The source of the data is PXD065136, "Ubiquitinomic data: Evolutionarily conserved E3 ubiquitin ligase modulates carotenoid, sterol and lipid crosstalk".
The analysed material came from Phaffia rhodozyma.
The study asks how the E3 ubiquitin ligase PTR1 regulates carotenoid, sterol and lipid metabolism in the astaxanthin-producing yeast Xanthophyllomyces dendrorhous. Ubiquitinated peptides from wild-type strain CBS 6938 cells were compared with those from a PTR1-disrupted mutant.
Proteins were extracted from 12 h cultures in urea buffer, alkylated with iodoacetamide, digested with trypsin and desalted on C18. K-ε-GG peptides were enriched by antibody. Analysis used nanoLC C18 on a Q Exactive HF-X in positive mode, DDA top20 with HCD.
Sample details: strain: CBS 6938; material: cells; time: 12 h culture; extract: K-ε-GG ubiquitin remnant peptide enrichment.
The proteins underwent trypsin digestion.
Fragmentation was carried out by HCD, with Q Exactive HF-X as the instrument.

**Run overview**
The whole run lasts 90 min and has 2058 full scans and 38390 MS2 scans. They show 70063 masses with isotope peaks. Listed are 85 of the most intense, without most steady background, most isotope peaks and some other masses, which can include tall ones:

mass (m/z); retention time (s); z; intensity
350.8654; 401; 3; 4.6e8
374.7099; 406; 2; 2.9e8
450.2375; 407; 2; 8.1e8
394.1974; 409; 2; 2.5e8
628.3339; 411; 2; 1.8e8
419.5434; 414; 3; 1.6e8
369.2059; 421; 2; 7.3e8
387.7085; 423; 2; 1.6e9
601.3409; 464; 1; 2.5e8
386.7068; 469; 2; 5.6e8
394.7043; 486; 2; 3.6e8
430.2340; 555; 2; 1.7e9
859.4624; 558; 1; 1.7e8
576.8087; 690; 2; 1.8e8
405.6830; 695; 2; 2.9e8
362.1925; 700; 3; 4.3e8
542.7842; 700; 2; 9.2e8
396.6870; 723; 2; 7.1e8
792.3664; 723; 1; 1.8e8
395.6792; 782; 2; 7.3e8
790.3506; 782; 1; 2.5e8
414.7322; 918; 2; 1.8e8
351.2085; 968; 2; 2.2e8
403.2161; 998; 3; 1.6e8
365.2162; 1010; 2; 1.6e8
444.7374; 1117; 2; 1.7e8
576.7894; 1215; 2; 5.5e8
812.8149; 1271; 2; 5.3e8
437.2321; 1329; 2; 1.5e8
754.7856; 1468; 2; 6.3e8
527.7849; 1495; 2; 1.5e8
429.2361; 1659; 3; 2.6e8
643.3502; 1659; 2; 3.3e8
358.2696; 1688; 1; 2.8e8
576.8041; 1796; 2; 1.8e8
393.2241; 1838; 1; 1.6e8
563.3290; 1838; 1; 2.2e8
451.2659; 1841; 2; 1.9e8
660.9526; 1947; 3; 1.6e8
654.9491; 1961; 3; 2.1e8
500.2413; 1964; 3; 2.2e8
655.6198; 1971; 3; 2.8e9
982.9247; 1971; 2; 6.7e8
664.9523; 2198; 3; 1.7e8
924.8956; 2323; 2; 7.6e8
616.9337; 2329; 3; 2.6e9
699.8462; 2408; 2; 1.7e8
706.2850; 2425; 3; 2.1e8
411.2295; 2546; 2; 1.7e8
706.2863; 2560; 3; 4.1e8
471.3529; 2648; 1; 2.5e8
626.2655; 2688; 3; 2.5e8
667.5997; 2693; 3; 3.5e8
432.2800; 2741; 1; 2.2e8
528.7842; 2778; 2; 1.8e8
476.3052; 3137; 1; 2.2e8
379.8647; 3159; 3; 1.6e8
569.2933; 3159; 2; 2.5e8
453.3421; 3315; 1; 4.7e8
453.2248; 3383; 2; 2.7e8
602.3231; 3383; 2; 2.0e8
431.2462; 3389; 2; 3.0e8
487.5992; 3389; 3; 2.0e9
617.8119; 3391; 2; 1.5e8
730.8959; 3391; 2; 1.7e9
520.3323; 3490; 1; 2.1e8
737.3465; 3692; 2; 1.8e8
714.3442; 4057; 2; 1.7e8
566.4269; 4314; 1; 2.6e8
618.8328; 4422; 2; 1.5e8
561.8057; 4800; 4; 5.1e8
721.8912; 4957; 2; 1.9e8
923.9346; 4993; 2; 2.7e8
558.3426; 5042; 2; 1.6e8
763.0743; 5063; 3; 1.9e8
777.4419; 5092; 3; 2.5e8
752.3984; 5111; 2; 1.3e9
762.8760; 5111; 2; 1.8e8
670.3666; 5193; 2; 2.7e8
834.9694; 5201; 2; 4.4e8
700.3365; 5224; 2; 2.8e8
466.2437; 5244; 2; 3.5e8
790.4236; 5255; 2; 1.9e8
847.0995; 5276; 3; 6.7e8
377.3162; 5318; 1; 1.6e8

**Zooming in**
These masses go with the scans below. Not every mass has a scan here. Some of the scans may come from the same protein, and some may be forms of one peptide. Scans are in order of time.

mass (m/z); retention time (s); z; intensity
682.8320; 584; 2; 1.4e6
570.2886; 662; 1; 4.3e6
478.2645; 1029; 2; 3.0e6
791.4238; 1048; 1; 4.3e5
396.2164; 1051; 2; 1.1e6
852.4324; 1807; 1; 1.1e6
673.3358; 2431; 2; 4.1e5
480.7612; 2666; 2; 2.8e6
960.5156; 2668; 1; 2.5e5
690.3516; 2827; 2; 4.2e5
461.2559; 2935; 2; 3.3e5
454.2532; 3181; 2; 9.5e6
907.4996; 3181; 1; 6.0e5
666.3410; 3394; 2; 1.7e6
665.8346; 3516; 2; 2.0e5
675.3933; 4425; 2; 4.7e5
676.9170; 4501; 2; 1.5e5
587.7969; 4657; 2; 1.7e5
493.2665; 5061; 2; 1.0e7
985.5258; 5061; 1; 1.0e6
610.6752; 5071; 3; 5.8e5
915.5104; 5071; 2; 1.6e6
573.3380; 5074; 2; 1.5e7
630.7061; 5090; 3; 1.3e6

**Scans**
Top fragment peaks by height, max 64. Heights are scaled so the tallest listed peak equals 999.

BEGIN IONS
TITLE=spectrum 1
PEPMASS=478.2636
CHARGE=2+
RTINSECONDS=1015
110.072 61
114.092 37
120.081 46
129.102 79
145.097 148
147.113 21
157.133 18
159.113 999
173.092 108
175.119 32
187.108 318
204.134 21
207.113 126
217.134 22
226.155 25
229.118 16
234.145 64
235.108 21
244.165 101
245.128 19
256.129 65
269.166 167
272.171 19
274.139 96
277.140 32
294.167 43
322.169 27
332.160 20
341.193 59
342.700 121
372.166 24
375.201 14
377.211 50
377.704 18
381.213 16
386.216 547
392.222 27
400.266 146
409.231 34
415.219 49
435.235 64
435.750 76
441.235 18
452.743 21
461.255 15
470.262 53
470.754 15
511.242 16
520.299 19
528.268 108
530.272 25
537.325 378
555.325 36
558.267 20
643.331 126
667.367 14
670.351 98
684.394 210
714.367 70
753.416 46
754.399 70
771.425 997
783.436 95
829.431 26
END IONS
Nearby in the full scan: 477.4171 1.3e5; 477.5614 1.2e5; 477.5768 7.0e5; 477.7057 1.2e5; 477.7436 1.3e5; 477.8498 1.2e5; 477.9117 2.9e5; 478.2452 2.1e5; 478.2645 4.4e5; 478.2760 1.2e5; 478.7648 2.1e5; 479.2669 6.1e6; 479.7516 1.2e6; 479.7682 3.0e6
ID: TAIDTIHGK
Estimated confidence: 0.99
From: Pentafunctional AROM polypeptide (A0A0F7SV77, Phaffia rhodozyma)
Identified fragments: y1+ 147.113 | y2+ 204.134 | y3+ 341.193 | y5+ 555.325 | y6+ 670.351 | y7+ 783.436 | y7++ 392.222 | b2+ 173.092 | y1-H2O+ 129.102 | y2-NH3+ 187.108 | a2+ 145.097 | immonium H 110.072

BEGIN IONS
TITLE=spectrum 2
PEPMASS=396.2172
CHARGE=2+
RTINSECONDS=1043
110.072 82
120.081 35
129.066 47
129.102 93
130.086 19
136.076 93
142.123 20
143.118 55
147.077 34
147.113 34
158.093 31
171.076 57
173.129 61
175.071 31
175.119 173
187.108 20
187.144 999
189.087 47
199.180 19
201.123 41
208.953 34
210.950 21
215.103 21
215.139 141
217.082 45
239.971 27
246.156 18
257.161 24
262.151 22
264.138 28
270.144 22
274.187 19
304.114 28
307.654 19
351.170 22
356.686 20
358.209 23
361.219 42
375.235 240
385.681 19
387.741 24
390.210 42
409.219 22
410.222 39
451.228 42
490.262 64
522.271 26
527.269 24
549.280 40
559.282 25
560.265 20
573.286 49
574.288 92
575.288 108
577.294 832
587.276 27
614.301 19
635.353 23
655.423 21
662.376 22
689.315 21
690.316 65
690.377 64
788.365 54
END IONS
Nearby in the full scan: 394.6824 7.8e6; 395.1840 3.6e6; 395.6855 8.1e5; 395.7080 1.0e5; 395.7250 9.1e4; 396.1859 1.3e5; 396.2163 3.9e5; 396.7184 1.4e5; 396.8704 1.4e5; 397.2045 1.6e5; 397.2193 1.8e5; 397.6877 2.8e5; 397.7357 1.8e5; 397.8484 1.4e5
ID: TLSDTVR
Estimated confidence: 0.99
From: Pentafunctional AROM polypeptide (A0A0F7SV77, Phaffia rhodozyma)
Identified fragments: y1+ 175.119 | y2+ 274.187 | y3+ 375.235 | y4+ 490.262 | y5+ 577.294 | y6+ 690.377 | b2+ 215.139 | y1-NH3+ 158.093 | y2-NH3+ 257.161 | y3-NH3+ 358.209 | y5-H2O+ 559.282 | y5-NH3+ 560.265 | a2+ 187.144 | internal-LS-CO 173.129 | internal-DT-CO 189.087 | internal-LS 201.123 | internal-DT 217.082 | internal-SDT 304.114

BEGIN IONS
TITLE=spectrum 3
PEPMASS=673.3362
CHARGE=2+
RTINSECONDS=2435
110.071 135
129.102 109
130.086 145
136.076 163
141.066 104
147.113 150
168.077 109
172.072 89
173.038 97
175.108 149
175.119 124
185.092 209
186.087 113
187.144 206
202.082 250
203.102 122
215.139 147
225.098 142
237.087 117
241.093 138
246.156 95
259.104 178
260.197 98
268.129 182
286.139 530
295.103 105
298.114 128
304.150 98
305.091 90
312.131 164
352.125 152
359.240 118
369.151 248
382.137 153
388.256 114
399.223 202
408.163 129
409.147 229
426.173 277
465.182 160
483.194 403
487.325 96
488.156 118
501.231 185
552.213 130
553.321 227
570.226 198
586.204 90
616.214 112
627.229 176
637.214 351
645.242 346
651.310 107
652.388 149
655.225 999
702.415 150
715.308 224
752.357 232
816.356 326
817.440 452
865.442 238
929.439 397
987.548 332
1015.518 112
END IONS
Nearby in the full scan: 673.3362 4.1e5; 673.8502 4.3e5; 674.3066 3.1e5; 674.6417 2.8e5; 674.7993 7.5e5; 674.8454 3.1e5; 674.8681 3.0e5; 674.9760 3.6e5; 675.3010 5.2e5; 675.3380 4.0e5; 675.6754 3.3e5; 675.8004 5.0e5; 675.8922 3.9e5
ID: TTTILTGNSYM(ox)K
Estimated confidence: 0.99
From: Pentafunctional AROM polypeptide (A0A0F7SV77, Phaffia rhodozyma)
Identified fragments: y1+ 147.113 | y6+ 715.308 | y7+ 816.356 | y8+ 929.439 | b2+ 203.102 | b3+ 304.150 | y1-H2O+ 129.102 | y1-NH3+ 130.086 | y6-CH4SO+ 651.310 | y7-CH4SO+ 752.357 | y8-CH4SO+ 865.442 | b2-H2O+ 185.092 | b3-H2O+ 286.139 | b4-H2O+ 399.223 | a2+ 175.108 | internal-GNS-H2O 241.093 | internal-GNS 259.104 | immonium Y 136.076

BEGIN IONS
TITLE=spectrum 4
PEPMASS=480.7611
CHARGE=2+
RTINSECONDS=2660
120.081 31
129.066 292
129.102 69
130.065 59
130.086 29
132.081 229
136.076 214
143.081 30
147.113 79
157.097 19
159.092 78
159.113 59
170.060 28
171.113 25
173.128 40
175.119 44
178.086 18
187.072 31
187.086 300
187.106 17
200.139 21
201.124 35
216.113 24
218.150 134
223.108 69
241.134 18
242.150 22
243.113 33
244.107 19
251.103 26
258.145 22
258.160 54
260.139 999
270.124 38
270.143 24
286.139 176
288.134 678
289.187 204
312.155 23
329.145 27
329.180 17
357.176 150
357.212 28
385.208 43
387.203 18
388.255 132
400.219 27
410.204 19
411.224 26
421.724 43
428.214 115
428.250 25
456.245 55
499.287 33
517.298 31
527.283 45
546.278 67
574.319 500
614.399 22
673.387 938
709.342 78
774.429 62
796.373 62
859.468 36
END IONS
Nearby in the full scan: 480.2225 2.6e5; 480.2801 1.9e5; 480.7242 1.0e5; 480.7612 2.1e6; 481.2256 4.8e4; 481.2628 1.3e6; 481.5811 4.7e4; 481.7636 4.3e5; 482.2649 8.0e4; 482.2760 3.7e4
ID: TWVGEVAAK
Estimated confidence: 0.99
From: Pentafunctional AROM polypeptide (A0A0F7SV77, Phaffia rhodozyma)
Identified fragments: y1+ 147.113 | y2+ 218.150 | y3+ 289.187 | y4+ 388.255 | y5+ 517.298 | y6+ 574.319 | y7+ 673.387 | y8+ 859.468 | b2+ 288.134 | b3+ 387.203 | y1-H2O+ 129.102 | y1-NH3+ 130.086 | y2-H2O+ 200.139 | y2-NH3+ 201.124 | y5-H2O+ 499.287 | y8-NH3++ 421.724 | b2-H2O+ 270.124 | a2+ 260.139 | internal-AA 143.081 | internal-VG 157.097 | internal-VA 171.113 | internal-GE 187.072 | internal-VAA 242.150 | internal-VGE 286.139 | internal-GEVA 357.176 | internal-VGEV 385.208 | immonium W 159.092

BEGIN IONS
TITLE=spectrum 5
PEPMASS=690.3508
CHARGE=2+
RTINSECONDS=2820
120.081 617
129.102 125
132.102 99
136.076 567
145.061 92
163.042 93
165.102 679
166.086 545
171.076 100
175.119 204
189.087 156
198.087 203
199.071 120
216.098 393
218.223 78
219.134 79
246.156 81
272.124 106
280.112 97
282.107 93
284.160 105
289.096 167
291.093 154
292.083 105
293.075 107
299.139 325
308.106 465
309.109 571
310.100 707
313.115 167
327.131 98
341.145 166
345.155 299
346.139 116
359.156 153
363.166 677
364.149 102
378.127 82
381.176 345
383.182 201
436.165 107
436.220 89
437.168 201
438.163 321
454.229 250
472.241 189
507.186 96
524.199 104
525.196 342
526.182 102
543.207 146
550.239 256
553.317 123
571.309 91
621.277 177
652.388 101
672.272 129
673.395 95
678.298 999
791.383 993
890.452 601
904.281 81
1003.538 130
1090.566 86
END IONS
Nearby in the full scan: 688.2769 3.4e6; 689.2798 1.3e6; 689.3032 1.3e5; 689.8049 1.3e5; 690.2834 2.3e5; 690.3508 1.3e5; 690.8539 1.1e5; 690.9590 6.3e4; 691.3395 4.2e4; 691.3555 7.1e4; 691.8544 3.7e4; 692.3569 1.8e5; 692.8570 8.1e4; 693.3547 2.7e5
ID: STTSLVIGAGGTC(cam)R
Estimated confidence: 0.99
From: Pentafunctional AROM polypeptide (A0A0F7SV77, Phaffia rhodozyma)
Identified fragments: y1+ 175.119 | y5+ 550.239 | y6+ 621.277 | y7+ 678.298 | y8+ 791.383 | y9+ 890.452 | y10+ 1003.538 | y11+ 1090.566 | b2+ 189.087 | b2-H2O+ 171.076 | b3-H2O+ 272.124 | b4-H2O+ 359.156 | b5-H2O+ 472.241 | b6-H2O+ 571.309 | internal-GGT-H2O 198.087 | internal-GGT 216.098

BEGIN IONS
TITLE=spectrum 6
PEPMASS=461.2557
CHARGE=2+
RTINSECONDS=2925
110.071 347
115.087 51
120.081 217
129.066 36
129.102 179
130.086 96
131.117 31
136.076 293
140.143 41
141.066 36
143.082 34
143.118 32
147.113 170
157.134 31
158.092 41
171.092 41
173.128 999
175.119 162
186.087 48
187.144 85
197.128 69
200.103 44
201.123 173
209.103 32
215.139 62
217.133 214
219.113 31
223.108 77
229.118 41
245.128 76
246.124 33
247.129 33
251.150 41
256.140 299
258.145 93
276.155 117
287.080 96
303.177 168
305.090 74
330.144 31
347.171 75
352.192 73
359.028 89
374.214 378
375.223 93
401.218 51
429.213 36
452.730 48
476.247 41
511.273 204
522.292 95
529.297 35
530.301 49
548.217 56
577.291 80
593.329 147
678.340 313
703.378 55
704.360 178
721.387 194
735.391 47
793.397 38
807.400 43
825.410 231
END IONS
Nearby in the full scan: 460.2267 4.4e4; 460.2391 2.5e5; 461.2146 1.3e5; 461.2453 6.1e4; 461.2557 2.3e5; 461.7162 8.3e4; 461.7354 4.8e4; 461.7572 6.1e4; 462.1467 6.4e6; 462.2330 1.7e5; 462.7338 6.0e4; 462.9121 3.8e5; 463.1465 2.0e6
ID: SLQAFVEK
Estimated confidence: 0.99
From: Pentafunctional AROM polypeptide (A0A0F7SV77, Phaffia rhodozyma)
Identified fragments: y1+ 147.113 | y2+ 276.155 | y3+ 375.223 | y4+ 522.292 | y5+ 593.329 | y6+ 721.387 | b2+ 201.123 | y1-H2O+ 129.102 | y1-NH3+ 130.086 | y2-H2O+ 258.145 | y6-H2O+ 703.378 | y6-NH3+ 704.360 | y6-H2O++ 352.192 | a2+ 173.128 | internal-QAF 347.171 | immonium F 120.081

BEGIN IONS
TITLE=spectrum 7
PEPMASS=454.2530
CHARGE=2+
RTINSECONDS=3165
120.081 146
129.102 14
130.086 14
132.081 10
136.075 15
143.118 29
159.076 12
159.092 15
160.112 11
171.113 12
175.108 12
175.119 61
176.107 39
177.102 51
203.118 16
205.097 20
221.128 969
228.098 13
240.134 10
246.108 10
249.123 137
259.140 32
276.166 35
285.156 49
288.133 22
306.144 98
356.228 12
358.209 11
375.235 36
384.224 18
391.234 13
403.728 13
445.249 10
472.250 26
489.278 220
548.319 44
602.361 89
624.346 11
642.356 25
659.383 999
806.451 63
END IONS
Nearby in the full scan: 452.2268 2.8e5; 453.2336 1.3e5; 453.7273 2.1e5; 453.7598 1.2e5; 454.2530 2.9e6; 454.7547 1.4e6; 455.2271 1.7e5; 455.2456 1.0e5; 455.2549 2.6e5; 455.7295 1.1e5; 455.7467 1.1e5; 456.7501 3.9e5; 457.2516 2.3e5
ID: TFGINVTR
Estimated confidence: 0.99
From: Pentafunctional AROM polypeptide (A0A0F7SV77, Phaffia rhodozyma)
Identified fragments: y1+ 175.119 | y2+ 276.166 | y3+ 375.235 | y4+ 489.278 | y5+ 602.361 | y6+ 659.383 | y7+ 806.451 | y7++ 403.728 | b2+ 249.123 | b3+ 306.144 | y2-NH3+ 259.140 | y3-NH3+ 358.209 | y4-NH3+ 472.250 | y6-NH3+ 642.356 | b3-H2O+ 288.133 | a2+ 221.128 | precursor-H2O++ 445.249 | internal-GI-CO 143.118 | internal-GI 171.113 | internal-FG-CO 177.102 | internal-FG 205.097 | internal-GIN 285.156 | internal-GINV 384.224 | immonium F 120.081

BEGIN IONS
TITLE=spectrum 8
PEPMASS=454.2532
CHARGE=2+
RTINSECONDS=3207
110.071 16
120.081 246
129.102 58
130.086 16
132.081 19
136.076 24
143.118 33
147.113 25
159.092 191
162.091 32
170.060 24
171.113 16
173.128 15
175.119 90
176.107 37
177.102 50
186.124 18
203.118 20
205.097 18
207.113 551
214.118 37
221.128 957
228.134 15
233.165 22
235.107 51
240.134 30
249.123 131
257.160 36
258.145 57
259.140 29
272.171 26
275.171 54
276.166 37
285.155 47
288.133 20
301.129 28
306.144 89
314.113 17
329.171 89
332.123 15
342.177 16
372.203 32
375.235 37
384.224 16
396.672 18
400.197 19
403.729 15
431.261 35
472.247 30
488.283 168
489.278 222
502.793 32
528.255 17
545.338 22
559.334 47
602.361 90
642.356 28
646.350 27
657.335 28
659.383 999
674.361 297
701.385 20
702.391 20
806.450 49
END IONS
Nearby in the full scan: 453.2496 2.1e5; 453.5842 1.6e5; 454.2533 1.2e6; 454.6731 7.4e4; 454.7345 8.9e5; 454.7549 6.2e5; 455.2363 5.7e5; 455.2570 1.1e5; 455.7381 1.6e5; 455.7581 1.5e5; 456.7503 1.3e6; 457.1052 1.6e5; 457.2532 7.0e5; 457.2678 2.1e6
Same precursor as scan 7. Recurring here: that scan's y1+, y2+, y3+, y4+, y5+, y6+, y7+ and y7++.
ID: TFGINVTR
Estimated confidence: 0.99
From: Pentafunctional AROM polypeptide (A0A0F7SV77, Phaffia rhodozyma)
Identified fragments: y1+ 175.119 | y2+ 276.166 | y3+ 375.235 | y4+ 489.278 | y5+ 602.361 | y6+ 659.383 | y7+ 806.450 | y7++ 403.729 | b2+ 249.123 | b3+ 306.144 | y2-NH3+ 259.140 | y4-NH3+ 472.247 | y6-NH3+ 642.356 | b3-H2O+ 288.133 | a2+ 221.128 | internal-GI-CO 143.118 | internal-GI 171.113 | internal-FG-CO 177.102 | internal-NV-CO 186.124 | internal-FG 205.097 | internal-NV 214.118 | internal-IN 228.134 | internal-GIN 285.155 | internal-GINV 384.224 | immonium F 120.081

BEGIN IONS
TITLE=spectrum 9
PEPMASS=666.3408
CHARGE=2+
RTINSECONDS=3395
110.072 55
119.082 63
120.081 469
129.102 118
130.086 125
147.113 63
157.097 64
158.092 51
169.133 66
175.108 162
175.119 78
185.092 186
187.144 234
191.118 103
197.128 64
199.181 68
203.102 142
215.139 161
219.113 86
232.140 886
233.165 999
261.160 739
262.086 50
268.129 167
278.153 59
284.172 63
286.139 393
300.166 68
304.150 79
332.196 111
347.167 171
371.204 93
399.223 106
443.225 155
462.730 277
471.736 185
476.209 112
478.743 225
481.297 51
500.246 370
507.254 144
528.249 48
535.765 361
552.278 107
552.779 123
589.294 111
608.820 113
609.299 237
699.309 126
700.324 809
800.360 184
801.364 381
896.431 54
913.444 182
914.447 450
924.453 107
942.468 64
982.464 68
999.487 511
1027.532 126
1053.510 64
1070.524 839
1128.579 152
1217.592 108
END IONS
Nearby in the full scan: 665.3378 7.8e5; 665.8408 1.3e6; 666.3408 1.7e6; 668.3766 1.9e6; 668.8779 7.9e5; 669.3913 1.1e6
ID: TTTILTGNSYMK picked at isotope +2
Estimated confidence: 0.90
From: Pentafunctional AROM polypeptide (A0A0F7SV77, Phaffia rhodozyma)
Identified fragments: y1+ 147.113 | y2+ 278.153 | y4+ 528.249 | y6+ 699.309 | y7+ 800.360 | y8+ 913.444 | b2+ 203.102 | b3+ 304.150 | y1-H2O+ 129.102 | y1-NH3+ 130.086 | b2-H2O+ 185.092 | b3-H2O+ 286.139 | b4-H2O+ 399.223 | a2+ 175.108 | y7+ M+1 801.364 | y8+ M+1 914.447

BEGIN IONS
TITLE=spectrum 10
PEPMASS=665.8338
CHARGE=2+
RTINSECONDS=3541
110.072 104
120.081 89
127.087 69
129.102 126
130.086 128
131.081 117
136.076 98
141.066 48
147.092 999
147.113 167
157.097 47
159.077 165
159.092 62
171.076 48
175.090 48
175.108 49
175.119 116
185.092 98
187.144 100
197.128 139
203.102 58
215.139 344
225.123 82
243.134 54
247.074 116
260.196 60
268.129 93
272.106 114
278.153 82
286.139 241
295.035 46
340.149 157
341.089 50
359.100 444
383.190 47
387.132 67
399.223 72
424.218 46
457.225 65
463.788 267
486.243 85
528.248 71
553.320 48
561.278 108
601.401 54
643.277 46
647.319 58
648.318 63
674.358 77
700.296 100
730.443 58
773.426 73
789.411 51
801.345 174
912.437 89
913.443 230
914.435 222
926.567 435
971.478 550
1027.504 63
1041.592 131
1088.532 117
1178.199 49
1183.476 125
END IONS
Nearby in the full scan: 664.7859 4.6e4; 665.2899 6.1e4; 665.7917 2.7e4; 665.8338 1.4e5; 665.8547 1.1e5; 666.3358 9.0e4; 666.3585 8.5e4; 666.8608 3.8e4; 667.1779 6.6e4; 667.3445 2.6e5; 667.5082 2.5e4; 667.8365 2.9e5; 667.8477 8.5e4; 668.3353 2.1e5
Against scan 3, the neutral mass is about 15.00 Da lighter. Shared peaks include that scan's b2+ and y1+. Shifted by that mass: scan 3's y6+ to 700.296, y7+ to 801.345, y8+ to 914.435.
ID: TTTILTGN(deam)SYMK
Estimated confidence: 0.98
From: Pentafunctional AROM polypeptide (A0A0F7SV77, Phaffia rhodozyma)
Identified fragments: y1+ 147.113 | y2+ 278.153 | y4+ 528.248 | y5+ 643.277 | y6+ 700.296 | y7+ 801.345 | y8+ 914.435 | y9+ 1027.504 | b2+ 203.102 | y1-H2O+ 129.102 | y1-NH3+ 130.086 | b2-H2O+ 185.092 | b3-H2O+ 286.139 | b4-H2O+ 399.223 | a2+ 175.108 | immonium Y 136.076

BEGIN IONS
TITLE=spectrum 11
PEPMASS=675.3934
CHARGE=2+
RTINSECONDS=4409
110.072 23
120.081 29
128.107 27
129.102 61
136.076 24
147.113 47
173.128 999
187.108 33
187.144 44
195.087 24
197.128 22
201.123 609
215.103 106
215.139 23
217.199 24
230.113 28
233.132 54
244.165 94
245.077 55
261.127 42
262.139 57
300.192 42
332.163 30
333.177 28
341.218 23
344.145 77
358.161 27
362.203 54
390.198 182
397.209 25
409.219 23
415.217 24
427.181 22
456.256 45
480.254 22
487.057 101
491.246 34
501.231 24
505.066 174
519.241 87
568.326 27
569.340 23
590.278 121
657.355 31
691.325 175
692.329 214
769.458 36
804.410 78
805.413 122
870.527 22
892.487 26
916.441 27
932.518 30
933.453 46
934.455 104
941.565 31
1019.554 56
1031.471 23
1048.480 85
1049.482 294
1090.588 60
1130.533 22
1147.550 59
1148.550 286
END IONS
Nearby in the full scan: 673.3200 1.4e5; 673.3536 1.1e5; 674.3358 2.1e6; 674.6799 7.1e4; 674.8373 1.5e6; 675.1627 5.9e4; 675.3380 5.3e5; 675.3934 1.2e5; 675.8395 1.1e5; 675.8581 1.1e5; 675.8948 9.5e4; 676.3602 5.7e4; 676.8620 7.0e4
ID: TIGHAIEAVLTPK
Estimated confidence: 0.80
From: Pentafunctional AROM polypeptide (A0A0F7SV77, Phaffia rhodozyma), if the peptide is right
Identified fragments: y1+ 147.113 | y2+ 244.165 | y8+ 870.527 | y9+ 941.565 | y11++ 568.326 | b2+ 215.139 | b4+ 409.219 | b5+ 480.254 | b8++ 397.209 | b9+ 892.487 | y1-H2O+ 129.102 | b2-H2O+ 197.128 | a2+ 187.144 | immonium H 110.072

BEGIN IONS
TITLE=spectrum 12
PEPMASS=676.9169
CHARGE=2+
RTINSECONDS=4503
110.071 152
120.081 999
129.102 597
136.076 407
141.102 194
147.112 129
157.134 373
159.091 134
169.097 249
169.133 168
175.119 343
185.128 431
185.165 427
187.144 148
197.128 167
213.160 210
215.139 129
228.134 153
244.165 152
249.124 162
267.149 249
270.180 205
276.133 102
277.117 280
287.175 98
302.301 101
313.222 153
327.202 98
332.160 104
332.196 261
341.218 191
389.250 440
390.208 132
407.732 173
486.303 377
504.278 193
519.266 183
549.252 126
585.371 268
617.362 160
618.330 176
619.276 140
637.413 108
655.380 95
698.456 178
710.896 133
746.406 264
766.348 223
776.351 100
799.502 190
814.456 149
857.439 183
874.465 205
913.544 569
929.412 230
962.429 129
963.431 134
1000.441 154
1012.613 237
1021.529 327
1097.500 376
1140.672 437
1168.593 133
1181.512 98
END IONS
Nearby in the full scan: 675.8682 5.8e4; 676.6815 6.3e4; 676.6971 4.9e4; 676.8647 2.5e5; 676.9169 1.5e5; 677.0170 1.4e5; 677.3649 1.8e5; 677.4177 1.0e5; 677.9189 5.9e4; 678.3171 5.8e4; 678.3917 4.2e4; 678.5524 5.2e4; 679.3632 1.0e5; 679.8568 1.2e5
ID: IVGAVNTIVPITR
Estimated confidence: 0.99
From: Pentafunctional AROM polypeptide (A0A0F7SV77, Phaffia rhodozyma)
Identified fragments: y1+ 175.119 | y3+ 389.250 | y4+ 486.303 | y5+ 585.371 | y6+ 698.456 | y7+ 799.502 | y8+ 913.544 | y9+ 1012.613 | y11+ 1140.672 | b2+ 213.160 | b3+ 270.180 | b4+ 341.218 | b7+ 655.380 | a2+ 185.165 | a4+ 313.222 | internal-VGA 228.134 | internal-VGAV 327.202

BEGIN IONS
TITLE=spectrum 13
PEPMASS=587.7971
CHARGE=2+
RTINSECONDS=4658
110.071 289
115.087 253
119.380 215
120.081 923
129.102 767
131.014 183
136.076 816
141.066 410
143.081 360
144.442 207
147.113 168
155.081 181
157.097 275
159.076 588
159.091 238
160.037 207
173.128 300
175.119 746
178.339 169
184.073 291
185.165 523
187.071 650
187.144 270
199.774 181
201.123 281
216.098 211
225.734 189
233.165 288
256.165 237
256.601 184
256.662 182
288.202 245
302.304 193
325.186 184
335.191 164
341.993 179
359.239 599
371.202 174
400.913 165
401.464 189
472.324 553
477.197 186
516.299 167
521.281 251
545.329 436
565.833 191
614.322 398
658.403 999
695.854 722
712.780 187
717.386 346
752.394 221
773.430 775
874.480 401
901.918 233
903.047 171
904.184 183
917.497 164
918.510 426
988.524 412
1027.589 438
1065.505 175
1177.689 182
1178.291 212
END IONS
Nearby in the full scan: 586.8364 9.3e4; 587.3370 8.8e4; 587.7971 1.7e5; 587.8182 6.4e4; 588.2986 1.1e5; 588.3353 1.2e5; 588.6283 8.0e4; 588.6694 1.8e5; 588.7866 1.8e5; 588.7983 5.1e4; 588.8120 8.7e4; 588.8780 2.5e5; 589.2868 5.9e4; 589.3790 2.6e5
ID: GENTDWLAIR
Estimated confidence: 0.99
From: Pentafunctional AROM polypeptide (A0A0F7SV77, Phaffia rhodozyma)
Identified fragments: y1+ 175.119 | y2+ 288.202 | y3+ 359.239 | y4+ 472.324 | y5+ 658.403 | y6+ 773.430 | y7+ 874.480 | y8+ 988.524 | b2+ 187.071 | a2+ 159.076 | immonium W 159.091

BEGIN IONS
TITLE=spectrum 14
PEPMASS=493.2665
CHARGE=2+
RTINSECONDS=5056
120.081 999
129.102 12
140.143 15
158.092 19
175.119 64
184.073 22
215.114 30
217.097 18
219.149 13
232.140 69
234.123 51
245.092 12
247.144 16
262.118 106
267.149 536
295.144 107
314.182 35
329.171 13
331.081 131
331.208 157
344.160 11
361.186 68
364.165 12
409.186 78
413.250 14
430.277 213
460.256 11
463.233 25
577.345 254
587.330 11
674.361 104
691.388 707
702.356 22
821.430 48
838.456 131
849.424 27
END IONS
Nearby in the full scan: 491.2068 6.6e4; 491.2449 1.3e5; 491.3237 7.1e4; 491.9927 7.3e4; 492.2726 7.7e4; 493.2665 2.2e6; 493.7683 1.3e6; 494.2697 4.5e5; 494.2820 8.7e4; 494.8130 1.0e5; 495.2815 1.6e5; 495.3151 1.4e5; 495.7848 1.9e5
ID: FFNFVVGR
Estimated confidence: 0.99
From: Pentafunctional AROM polypeptide (A0A0F7SV77, Phaffia rhodozyma)
Identified fragments: y1+ 175.119 | y2+ 232.140 | y3+ 331.208 | y4+ 430.277 | y5+ 577.345 | y6+ 691.388 | y7+ 838.456 | b2+ 295.144 | b3+ 409.186 | y1-NH3+ 158.092 | y2-NH3+ 215.114 | y3-NH3+ 314.182 | y4-NH3+ 413.250 | y6-NH3+ 674.361 | y7-NH3+ 821.430 | a2+ 267.149 | internal-FV-CO 219.149 | internal-FN-CO 234.123 | internal-FV 247.144 | internal-FN 262.118 | internal-NFV 361.186 | internal-NFVV 460.256 | immonium F 120.081

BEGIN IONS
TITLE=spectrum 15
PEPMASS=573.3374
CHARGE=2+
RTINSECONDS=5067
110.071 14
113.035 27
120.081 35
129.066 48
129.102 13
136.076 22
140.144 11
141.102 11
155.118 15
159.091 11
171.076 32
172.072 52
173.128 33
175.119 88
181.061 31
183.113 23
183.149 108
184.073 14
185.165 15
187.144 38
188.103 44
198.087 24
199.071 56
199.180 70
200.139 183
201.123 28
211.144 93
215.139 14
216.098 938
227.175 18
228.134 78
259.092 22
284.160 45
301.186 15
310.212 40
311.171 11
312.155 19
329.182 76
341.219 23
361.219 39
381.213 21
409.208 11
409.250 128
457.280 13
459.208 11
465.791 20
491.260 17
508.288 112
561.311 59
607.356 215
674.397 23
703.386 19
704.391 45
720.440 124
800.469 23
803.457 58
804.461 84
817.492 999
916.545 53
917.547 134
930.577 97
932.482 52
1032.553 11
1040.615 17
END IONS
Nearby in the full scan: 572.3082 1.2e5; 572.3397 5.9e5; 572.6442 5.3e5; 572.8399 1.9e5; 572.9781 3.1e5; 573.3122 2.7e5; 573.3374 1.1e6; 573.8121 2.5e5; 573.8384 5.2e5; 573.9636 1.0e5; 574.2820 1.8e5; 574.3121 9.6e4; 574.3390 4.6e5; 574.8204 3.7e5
ID: TNLPIVFSVR
Estimated confidence: 0.99
From: Pentafunctional AROM polypeptide (A0A0F7SV77, Phaffia rhodozyma)
Identified fragments: y1+ 175.119 | y3+ 361.219 | y4+ 508.288 | y5+ 607.356 | y6+ 720.440 | y7+ 817.492 | y7++ 409.250 | y8+ 930.577 | y8++ 465.791 | b2+ 216.098 | b3+ 329.182 | y4-NH3+ 491.260 | y7-NH3+ 800.469 | y8-NH3++ 457.280 | b2-H2O+ 198.087 | b2-NH3+ 199.071 | b3-H2O+ 311.171 | b3-NH3+ 312.155 | b4-NH3+ 409.208 | a2+ 188.103 | a3+ 301.186 | internal-LP-CO 183.149 | internal-NL-CO 200.139 | internal-LP 211.144 | internal-NL 228.134 | internal-PIV 310.212 | immonium F 120.081

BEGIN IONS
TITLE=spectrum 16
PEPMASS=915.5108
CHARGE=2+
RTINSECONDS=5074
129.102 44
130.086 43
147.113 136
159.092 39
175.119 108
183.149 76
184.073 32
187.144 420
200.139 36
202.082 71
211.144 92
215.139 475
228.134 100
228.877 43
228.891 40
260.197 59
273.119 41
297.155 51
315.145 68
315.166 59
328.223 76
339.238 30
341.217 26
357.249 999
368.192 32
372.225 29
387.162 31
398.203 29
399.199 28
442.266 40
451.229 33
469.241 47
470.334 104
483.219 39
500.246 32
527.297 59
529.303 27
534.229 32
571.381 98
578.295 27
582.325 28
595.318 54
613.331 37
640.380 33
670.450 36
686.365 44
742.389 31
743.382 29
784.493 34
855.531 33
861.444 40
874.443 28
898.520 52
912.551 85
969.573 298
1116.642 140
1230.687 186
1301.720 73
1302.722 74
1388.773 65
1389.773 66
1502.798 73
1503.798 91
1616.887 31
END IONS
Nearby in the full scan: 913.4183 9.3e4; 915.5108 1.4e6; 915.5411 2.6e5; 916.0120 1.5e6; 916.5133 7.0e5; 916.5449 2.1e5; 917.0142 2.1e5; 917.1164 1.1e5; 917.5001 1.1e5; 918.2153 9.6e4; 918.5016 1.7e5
ID: TIINSANFGGANVTIPLK
Estimated confidence: 0.99
From: Pentafunctional AROM polypeptide (A0A0F7SV77, Phaffia rhodozyma)
Identified fragments: y1+ 147.113 | y2+ 260.197 | y3+ 357.249 | y4+ 470.334 | y5+ 571.381 | y6+ 670.450 | y7+ 784.493 | y8+ 855.531 | y9+ 912.551 | y10+ 969.573 | y11+ 1116.642 | y12+ 1230.687 | y13+ 1301.720 | y15+ 1502.798 | b2+ 215.139 | b3+ 328.223 | b4+ 442.266 | b5+ 529.303 | b8+ 861.444 | y1-H2O+ 129.102 | y1-NH3+ 130.086 | y3-H2O+ 339.238 | y14-NH3++ 686.365 | y15-NH3++ 743.382 | b6-H2O+ 582.325 | a2+ 187.144 | internal-IP-CO 183.149 | internal-NS-H2O 184.073 | internal-IN-CO 200.139 | internal-NS 202.082 | internal-IP 211.144 | internal-IN 228.134 | internal-NSA 273.119 | internal-INS-H2O 297.155 | internal-INS 315.166 | internal-IIN 341.217 | internal-NSAN 387.162 | y13+ M+1 1302.722 | y15+ M+1 1503.798

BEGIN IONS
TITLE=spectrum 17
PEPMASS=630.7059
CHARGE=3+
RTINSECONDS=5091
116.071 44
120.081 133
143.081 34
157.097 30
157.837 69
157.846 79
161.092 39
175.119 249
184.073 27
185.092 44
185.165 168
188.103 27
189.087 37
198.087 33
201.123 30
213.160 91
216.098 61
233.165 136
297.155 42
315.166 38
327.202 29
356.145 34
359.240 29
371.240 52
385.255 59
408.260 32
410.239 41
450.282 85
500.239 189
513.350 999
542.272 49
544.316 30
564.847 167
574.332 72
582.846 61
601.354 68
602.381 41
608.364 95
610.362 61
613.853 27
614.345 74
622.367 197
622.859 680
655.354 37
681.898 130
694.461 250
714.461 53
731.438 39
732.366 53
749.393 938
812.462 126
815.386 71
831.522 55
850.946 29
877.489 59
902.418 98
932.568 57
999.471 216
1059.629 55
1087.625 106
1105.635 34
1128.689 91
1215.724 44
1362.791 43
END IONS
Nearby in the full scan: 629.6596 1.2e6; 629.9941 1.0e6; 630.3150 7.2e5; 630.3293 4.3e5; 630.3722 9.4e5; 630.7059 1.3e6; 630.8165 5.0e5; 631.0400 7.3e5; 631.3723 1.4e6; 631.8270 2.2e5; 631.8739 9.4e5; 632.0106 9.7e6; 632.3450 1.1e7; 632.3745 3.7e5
ID: VLNTVFSPVTHPLLPVR picked at isotope +1
Estimated confidence: 0.99
From: Pentafunctional AROM polypeptide (A0A0F7SV77, Phaffia rhodozyma)
Identified fragments: y1+ 175.119 | y3+ 371.240 | y6+ 694.461 | y7+ 831.522 | y8+ 932.568 | y10+ 1128.689 | y10++ 564.847 | y11+ 1215.724 | y11++ 608.364 | y12+ 1362.791 | y12++ 681.898 | y13++ 731.438 | b2+ 213.160 | b3+ 327.202 | b4-H2O+ 410.239 | a2+ 185.165 | internal-NTV-H2O 297.155 | internal-NTV 315.166 | immonium F 120.081

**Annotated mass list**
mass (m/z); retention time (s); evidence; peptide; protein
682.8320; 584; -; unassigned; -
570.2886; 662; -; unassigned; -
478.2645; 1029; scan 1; TAIDTIHGK; Pentafunctional AROM polypeptide (A0A0F7SV77)
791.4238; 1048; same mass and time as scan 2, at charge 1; TLSDTVR; Pentafunctional AROM polypeptide (A0A0F7SV77)
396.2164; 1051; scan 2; TLSDTVR; Pentafunctional AROM polypeptide (A0A0F7SV77)
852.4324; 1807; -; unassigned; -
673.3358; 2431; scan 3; TTTILTGNSYM(ox)K; Pentafunctional AROM polypeptide (A0A0F7SV77)
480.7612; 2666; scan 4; TWVGEVAAK; Pentafunctional AROM polypeptide (A0A0F7SV77)
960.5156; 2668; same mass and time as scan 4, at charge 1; TWVGEVAAK; Pentafunctional AROM polypeptide (A0A0F7SV77)
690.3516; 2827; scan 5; STTSLVIGAGGTC(cam)R; Pentafunctional AROM polypeptide (A0A0F7SV77)
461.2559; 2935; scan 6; SLQAFVEK; Pentafunctional AROM polypeptide (A0A0F7SV77)
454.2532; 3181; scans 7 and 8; TFGINVTR; Pentafunctional AROM polypeptide (A0A0F7SV77)
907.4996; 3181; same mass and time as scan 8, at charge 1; TFGINVTR; Pentafunctional AROM polypeptide (A0A0F7SV77)
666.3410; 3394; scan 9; TTTILTGNSYMK picked at isotope +2; Pentafunctional AROM polypeptide (A0A0F7SV77)
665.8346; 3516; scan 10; TTTILTGN(deam)SYMK; Pentafunctional AROM polypeptide (A0A0F7SV77)
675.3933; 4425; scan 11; TIGHAIEAVLTPK (uncertain); Pentafunctional AROM polypeptide (A0A0F7SV77), if the peptide is right
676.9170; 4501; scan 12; IVGAVNTIVPITR; Pentafunctional AROM polypeptide (A0A0F7SV77)
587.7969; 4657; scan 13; GENTDWLAIR; Pentafunctional AROM polypeptide (A0A0F7SV77)
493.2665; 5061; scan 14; FFNFVVGR; Pentafunctional AROM polypeptide (A0A0F7SV77)
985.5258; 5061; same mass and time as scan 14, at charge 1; FFNFVVGR; Pentafunctional AROM polypeptide (A0A0F7SV77)
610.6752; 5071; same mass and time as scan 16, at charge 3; TIINSANFGGANVTIPLK; Pentafunctional AROM polypeptide (A0A0F7SV77)
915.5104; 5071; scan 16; TIINSANFGGANVTIPLK; Pentafunctional AROM polypeptide (A0A0F7SV77)
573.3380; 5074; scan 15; TNLPIVFSVR; Pentafunctional AROM polypeptide (A0A0F7SV77)
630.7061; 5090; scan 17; VLNTVFSPVTHPLLPVR picked at isotope +1; Pentafunctional AROM polypeptide (A0A0F7SV77)

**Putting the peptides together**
- Scans 1, 2, 3, 4, 5, 6, 7, 8, 9, 10, 12, 13, 14, 15, 16 and 17: 13 peptides of Pentafunctional AROM polypeptide (A0A0F7SV77, Phaffia rhodozyma). These scans cover residues 160-168, 403-409, 526-537, 627-634, 908-916, 1071-1078, 1155-1164, 1205-1212, 1294-1310, 1379-1396, 1412-1424, 1433-1442 and 1458-1471 of its 1623 residues. Scan 11 may belong here too.